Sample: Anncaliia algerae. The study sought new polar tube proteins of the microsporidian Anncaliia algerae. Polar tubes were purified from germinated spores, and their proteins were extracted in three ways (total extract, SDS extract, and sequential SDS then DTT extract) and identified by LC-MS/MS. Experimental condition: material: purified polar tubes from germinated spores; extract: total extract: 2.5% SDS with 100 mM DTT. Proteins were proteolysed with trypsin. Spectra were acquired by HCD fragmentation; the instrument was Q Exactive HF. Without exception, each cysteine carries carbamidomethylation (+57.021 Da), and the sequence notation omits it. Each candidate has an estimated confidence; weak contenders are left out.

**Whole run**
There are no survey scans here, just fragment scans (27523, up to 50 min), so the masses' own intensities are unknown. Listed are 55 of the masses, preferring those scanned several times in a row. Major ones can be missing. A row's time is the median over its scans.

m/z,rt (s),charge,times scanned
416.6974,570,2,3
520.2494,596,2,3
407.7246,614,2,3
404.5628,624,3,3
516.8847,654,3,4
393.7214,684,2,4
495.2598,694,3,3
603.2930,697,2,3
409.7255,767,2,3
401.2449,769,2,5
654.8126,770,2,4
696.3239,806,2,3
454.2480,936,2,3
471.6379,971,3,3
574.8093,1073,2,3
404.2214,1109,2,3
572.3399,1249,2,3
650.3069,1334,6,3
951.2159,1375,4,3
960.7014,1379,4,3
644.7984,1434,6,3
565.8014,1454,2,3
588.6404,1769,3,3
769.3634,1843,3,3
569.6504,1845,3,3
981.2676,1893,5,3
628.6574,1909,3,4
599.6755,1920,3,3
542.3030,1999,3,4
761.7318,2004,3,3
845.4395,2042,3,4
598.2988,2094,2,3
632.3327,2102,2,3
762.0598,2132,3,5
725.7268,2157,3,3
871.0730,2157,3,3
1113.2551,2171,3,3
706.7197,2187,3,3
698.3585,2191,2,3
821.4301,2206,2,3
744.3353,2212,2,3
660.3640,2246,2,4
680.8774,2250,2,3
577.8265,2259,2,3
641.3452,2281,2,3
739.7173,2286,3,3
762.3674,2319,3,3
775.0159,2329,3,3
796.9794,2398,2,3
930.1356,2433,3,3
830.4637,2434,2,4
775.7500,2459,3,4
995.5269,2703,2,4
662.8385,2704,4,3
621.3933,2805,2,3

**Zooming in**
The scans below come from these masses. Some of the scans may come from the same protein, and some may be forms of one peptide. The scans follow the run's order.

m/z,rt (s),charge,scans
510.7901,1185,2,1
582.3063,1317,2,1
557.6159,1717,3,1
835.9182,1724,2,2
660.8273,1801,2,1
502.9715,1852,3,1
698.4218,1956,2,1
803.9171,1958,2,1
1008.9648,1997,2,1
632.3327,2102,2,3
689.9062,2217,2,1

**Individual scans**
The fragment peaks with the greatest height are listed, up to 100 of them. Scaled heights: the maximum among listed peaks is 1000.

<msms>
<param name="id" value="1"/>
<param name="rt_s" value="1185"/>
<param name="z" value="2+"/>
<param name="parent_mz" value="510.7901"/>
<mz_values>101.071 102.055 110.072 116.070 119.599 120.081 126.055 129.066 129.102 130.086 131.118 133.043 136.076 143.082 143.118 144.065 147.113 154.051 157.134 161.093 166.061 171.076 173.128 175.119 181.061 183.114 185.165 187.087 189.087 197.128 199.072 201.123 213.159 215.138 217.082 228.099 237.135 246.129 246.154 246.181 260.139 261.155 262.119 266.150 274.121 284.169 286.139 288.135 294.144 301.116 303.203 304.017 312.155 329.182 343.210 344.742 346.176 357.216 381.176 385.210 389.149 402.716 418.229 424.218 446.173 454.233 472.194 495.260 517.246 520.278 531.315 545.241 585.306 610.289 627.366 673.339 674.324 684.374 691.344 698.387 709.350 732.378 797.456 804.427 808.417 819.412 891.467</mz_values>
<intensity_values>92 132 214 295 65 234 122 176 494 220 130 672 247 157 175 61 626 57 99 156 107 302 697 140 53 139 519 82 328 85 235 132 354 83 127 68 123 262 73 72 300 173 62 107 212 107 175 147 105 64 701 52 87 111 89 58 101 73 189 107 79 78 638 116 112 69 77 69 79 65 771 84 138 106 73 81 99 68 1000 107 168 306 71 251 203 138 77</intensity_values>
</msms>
Peak labels:
  147.113 y(1)
  261.155 y(2)
  424.218 y(3)
  495.260 y(4)
  709.350 y(6)
  808.417 y(7)
  213.159 b(2)
  129.102 y(1)-H2O
  130.086 y(1)-NH3
  691.344 y(6)-H2O
  346.176 y(6)-H2O++
  185.165 a(2)
  286.139 int VDA
  385.210 int VVDA
  136.076 immonium Y
Call: VLVVDAYNK, probability 0.99
Another precursor seems to contribute: ESLCIDGVK, charge 2, m/z 510.76; its peaks: b(2) 217.082, y(2) 246.181, y(3) 303.203, y(4) 418.229, y(5) 531.315, y(7) 804.427

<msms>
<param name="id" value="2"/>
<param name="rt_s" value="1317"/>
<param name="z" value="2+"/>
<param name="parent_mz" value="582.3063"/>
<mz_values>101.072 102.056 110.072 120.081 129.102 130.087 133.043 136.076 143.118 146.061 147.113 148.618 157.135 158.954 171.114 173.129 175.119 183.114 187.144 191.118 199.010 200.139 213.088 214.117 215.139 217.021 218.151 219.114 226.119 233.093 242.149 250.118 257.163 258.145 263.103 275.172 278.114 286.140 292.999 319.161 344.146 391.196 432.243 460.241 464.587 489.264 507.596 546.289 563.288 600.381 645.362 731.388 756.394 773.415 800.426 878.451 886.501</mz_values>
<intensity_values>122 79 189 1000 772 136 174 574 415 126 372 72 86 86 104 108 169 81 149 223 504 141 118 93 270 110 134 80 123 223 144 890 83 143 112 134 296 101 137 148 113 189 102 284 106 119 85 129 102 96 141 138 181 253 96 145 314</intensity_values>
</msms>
Peak labels:
  147.113 y(1)
  319.161 y(3)
  432.243 y(4)
  546.289 y(5)
  645.362 y(6)
  773.415 y(7)
  886.501 y(8)
  278.114 b(2)
  391.196 b(3)
  129.102 y(1)-H2O
  130.087 y(1)-NH3
  756.394 y(7)-NH3
  250.118 a(2)
  286.140 int IGD
  101.072 immonium Q
  136.076 immonium Y
Call: NYIQVNIGDK, probability 0.99

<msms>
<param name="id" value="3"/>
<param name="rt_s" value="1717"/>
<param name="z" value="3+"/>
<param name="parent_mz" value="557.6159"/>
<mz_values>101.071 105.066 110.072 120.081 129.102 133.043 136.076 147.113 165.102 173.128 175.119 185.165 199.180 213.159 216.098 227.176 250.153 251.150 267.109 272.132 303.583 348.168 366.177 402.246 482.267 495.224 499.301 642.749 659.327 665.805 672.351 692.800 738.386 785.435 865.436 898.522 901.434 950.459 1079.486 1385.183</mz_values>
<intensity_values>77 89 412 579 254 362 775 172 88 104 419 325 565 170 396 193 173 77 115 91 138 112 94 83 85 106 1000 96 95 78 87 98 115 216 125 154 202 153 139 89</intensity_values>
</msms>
Peak labels:
  175.119 y(1)
  402.246 y(3)
  499.301 y(4)
  250.153 y(4)++
  659.327 y(5)
  950.459 y(8)
  1079.486 y(9)
  227.176 b(2)
  865.436 b(8)
  272.132 y(2)-NH3
  482.267 y(4)-NH3
  199.180 a(2)
  251.150 int LH
  267.109 int HE
  366.177 int DLH
  110.072 immonium H
  120.081 immonium F
  133.043 immonium C(cam)
Call: LIDLHESGFCPLNR, probability 0.99

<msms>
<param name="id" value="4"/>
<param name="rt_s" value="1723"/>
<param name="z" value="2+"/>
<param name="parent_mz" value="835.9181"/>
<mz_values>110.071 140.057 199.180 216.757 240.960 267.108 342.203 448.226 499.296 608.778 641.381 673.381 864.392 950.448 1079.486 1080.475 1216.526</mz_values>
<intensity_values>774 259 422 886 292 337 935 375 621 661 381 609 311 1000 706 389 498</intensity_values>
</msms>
Same neutral mass as scan 3, at another charge and at about the same time. The peaks in common include that scan's y(4), y(8) and y(9).
Peak labels:
  499.296 y(4)
  950.448 y(8)
  1079.486 y(9)
  608.778 y(10)++
  342.203 b(3)
  199.180 a(2)
  267.108 int HE
  110.071 immonium H
Call: LIDLHESGFCPLNR, probability 0.90

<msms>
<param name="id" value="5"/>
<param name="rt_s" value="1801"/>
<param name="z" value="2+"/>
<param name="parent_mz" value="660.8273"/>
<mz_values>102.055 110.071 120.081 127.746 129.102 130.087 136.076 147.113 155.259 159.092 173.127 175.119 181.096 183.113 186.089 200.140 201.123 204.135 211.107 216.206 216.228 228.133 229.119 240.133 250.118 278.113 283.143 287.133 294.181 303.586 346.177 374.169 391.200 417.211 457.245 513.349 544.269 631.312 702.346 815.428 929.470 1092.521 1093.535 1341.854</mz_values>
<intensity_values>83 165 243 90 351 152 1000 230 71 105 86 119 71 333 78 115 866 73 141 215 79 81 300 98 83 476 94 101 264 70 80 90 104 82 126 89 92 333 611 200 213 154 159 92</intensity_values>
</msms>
Peak labels:
  147.113 y(1)
  294.181 y(2)
  457.245 y(3)
  544.269 y(4)
  631.312 y(5)
  702.346 y(6)
  815.428 y(7)
  929.470 y(8)
  1092.521 y(9)
  229.119 b(2)
  129.102 y(1)-H2O
  130.087 y(1)-NH3
  211.107 b(2)-H2O
  374.169 b(3)-H2O
  102.055 a(1)
  201.123 a(2)
  200.140 int NL-CO
  228.133 int NL
  250.118 int YN-CO
  278.113 int YN
  391.200 int YNL
  120.081 immonium F
  136.076 immonium Y
Call: EVYNLASSYFK, probability 0.99

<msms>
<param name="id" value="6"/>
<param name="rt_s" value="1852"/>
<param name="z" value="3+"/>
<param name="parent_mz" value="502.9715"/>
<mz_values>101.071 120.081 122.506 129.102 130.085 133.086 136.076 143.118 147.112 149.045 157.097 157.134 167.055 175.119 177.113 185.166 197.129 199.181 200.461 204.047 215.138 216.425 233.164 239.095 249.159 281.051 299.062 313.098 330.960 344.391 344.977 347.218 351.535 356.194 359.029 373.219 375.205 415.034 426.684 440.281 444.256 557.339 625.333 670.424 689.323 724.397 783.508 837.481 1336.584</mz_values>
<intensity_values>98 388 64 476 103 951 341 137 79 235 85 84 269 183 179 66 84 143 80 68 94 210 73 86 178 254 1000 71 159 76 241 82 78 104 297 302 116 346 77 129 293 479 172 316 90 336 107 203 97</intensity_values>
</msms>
Peak labels:
  175.119 y(1)
  373.219 y(3)
  444.256 y(4)
  557.339 y(5)
  670.424 y(6)
  783.508 y(7)
  625.333 b(6)
  724.397 b(7)
  837.481 b(8)
  356.194 y(3)-NH3
Call: KNDGPIVLILAPTR, probability 0.99

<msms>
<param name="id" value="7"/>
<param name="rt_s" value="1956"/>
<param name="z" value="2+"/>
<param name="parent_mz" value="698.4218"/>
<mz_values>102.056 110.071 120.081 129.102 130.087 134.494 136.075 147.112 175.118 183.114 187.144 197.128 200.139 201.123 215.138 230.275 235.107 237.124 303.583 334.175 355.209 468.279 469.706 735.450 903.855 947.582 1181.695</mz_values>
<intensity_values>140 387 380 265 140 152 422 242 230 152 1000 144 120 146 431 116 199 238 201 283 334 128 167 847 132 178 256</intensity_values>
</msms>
Peak labels:
  147.112 y(1)
  355.209 y(3)
  735.450 y(7)
  1181.695 y(11)
  215.138 b(2)
  129.102 y(1)-H2O
  130.087 y(1)-NH3
  200.139 y(2)-H2O
  201.123 y(2)-NH3
  197.128 b(2)-H2O
  187.144 a(2)
  235.107 int SF
  334.175 int SFV
  110.071 immonium H
  120.081 immonium F
Call: TISFVLPGIIHAK, probability 0.90

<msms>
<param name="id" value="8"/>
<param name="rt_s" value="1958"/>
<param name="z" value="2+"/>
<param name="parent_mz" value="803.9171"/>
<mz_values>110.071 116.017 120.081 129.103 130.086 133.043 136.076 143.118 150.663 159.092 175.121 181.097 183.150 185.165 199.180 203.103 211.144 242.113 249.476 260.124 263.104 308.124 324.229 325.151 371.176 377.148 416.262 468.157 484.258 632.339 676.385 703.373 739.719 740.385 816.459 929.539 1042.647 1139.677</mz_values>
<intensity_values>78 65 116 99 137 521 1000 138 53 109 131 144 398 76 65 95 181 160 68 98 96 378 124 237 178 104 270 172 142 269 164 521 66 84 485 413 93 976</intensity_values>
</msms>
Peak labels:
  175.121 y(1)
  416.262 y(4)
  632.339 y(6)
  703.373 y(7)
  816.459 y(8)
  929.539 y(9)
  1139.677 y(11)
  308.124 b(3)
  468.157 b(4)
  183.150 int PI-CO
  211.144 int PI
  324.229 int PIL
  371.176 int CPI
  484.258 int CPIL
  133.043 immonium C(cam)
  136.076 immonium Y
Call: SGYCPILIATDVAAR, probability 0.99

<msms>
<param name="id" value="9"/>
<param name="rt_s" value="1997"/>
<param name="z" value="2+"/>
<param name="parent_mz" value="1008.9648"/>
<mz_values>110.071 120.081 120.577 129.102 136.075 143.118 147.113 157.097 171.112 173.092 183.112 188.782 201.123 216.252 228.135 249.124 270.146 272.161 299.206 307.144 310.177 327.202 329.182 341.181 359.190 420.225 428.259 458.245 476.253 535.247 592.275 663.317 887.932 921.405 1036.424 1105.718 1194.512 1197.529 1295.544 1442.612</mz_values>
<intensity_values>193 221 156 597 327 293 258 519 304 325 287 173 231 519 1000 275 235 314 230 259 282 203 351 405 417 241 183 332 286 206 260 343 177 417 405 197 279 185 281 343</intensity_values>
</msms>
Peak labels:
  147.113 y(1)
  307.144 y(2)
  420.225 y(3)
  535.247 y(4)
  592.275 y(5)
  663.317 y(6)
  921.405 y(9)
  1036.424 y(10)
  1194.512 y(12)
  1295.544 y(13)
  1442.612 y(14)
  157.097 b(2)
  228.135 b(3)
  327.202 b(4)
  129.102 a(2)
  299.206 a(4)
  143.118 int VA-CO
  171.112 int VA
  183.112 int VT-H2O
  201.123 int VT
  249.124 int TF
  272.161 int AVT
  120.081 immonium F
Call: GVAVTFFTSADSGNAGDLCK, probability 0.90

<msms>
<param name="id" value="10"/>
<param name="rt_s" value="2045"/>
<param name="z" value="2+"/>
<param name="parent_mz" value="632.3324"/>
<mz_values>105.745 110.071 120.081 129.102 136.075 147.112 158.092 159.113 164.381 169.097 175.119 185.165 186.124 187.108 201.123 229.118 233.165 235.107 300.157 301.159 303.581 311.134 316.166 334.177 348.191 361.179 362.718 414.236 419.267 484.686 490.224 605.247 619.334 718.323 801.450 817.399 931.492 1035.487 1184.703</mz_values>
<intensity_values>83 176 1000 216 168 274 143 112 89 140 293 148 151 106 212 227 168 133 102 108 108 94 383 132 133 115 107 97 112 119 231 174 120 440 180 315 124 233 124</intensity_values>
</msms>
Peak labels:
  175.119 y(1)
  361.179 y(3)
  490.224 y(4)
  605.247 y(5)
  718.323 y(6)
  817.399 y(7)
  187.108 b(2)
  334.177 b(3)
  158.092 y(1)-NH3
  169.097 b(2)-H2O
  316.166 b(3)-H2O
  159.113 a(2)
  201.123 int LD-CO
  229.118 int LD
  235.107 int SF
  348.191 int SFL
  120.081 immonium F
Call: VSFLVLDEADR, probability 0.99

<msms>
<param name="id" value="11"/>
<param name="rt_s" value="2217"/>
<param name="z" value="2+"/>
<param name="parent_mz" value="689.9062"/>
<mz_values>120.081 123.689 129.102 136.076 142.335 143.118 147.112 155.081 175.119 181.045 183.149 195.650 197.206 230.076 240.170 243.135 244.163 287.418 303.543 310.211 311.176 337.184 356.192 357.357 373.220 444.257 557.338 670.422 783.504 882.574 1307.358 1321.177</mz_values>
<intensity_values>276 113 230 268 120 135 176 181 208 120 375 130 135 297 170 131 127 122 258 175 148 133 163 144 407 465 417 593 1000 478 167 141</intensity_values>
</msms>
Against scan 6, the neutral mass is about 128.09 Da lighter. The peaks in common include that scan's y(1), y(3), y(4), y(5), y(6) and y(7).
Peak labels:
  175.119 y(1)
  373.220 y(3)
  444.257 y(4)
  557.338 y(5)
  670.422 y(6)
  783.504 y(7)
  882.574 y(8)
  230.076 b(2)
  356.192 y(3)-NH3
  155.081 int GP
  310.211 int PIV
Call: NDGPIVLILAPTR, probability 0.99

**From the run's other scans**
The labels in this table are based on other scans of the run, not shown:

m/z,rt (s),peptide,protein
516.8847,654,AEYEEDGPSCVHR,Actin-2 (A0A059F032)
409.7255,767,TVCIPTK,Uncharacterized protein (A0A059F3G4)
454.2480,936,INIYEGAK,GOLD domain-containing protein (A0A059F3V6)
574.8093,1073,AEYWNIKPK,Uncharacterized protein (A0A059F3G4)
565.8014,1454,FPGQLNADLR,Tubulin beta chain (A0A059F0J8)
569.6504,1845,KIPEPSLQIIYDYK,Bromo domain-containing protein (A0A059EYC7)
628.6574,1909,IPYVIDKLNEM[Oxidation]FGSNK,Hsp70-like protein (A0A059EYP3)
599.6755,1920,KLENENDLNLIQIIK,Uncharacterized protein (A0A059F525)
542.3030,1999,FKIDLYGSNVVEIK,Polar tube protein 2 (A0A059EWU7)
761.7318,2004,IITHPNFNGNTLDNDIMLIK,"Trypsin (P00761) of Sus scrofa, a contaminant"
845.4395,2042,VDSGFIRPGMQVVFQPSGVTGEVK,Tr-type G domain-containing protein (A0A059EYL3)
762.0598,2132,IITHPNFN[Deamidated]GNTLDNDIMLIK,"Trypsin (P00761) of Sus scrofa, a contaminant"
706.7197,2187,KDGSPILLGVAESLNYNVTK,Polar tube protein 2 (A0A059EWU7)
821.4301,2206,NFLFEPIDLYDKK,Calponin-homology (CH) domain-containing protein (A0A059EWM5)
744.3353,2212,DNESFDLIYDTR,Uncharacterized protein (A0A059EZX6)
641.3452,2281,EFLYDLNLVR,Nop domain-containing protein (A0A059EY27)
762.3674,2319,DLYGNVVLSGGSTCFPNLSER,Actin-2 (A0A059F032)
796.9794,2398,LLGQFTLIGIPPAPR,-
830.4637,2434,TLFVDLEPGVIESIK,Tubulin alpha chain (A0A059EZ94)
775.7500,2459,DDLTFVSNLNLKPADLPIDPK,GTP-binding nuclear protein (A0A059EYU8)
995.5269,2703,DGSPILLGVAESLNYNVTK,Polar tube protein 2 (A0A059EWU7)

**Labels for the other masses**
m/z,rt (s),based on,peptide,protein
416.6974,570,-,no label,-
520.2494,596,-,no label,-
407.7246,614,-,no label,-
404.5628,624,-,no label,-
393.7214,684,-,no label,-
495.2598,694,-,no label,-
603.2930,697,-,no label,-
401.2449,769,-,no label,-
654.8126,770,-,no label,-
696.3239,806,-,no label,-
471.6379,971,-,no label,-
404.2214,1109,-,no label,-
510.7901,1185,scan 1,VLVVDAYNK,RNA helicase (A0A059F0M0)
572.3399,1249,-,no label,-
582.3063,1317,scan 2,NYIQVNIGDK,RNA helicase (A0A059F0M0)
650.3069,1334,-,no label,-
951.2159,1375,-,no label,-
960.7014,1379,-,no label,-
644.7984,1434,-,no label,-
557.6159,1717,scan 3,LIDLHESGFCPLNR,RNA helicase (A0A059F0M0)
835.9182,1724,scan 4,LIDLHESGFCPLNR,RNA helicase (A0A059F0M0)
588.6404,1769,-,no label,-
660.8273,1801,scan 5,EVYNLASSYFK,RNA helicase (A0A059F0M0)
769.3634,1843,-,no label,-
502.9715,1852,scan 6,KNDGPIVLILAPTR,RNA helicase (A0A059F0M0)
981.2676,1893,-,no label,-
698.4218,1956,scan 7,TISFVLPGIIHAK,RNA helicase (A0A059F0M0)
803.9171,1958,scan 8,SGYCPILIATDVAAR,RNA helicase (A0A059F0M0)
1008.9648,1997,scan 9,GVAVTFFTSADSGNAGDLCK,RNA helicase (A0A059F0M0)
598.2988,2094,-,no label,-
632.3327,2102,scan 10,VSFLVLDEADR,RNA helicase (A0A059F0M0)
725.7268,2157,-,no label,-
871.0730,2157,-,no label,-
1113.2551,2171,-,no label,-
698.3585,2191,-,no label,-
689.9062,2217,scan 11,NDGPIVLILAPTR,RNA helicase (A0A059F0M0)
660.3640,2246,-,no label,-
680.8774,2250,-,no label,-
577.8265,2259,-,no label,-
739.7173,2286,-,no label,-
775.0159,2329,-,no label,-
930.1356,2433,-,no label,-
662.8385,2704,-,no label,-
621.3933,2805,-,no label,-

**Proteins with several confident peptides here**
- Scans 1, 2, 3, 4, 5, 6, 7, 8, 9, 10 and 11: 10 peptides of RNA helicase (H312_01872, A0A059F0M0). These scans cover residues 148-160, 167-180, 231-255, 288-308, 320-328, 389-403 and 439-458 of its 492 residues.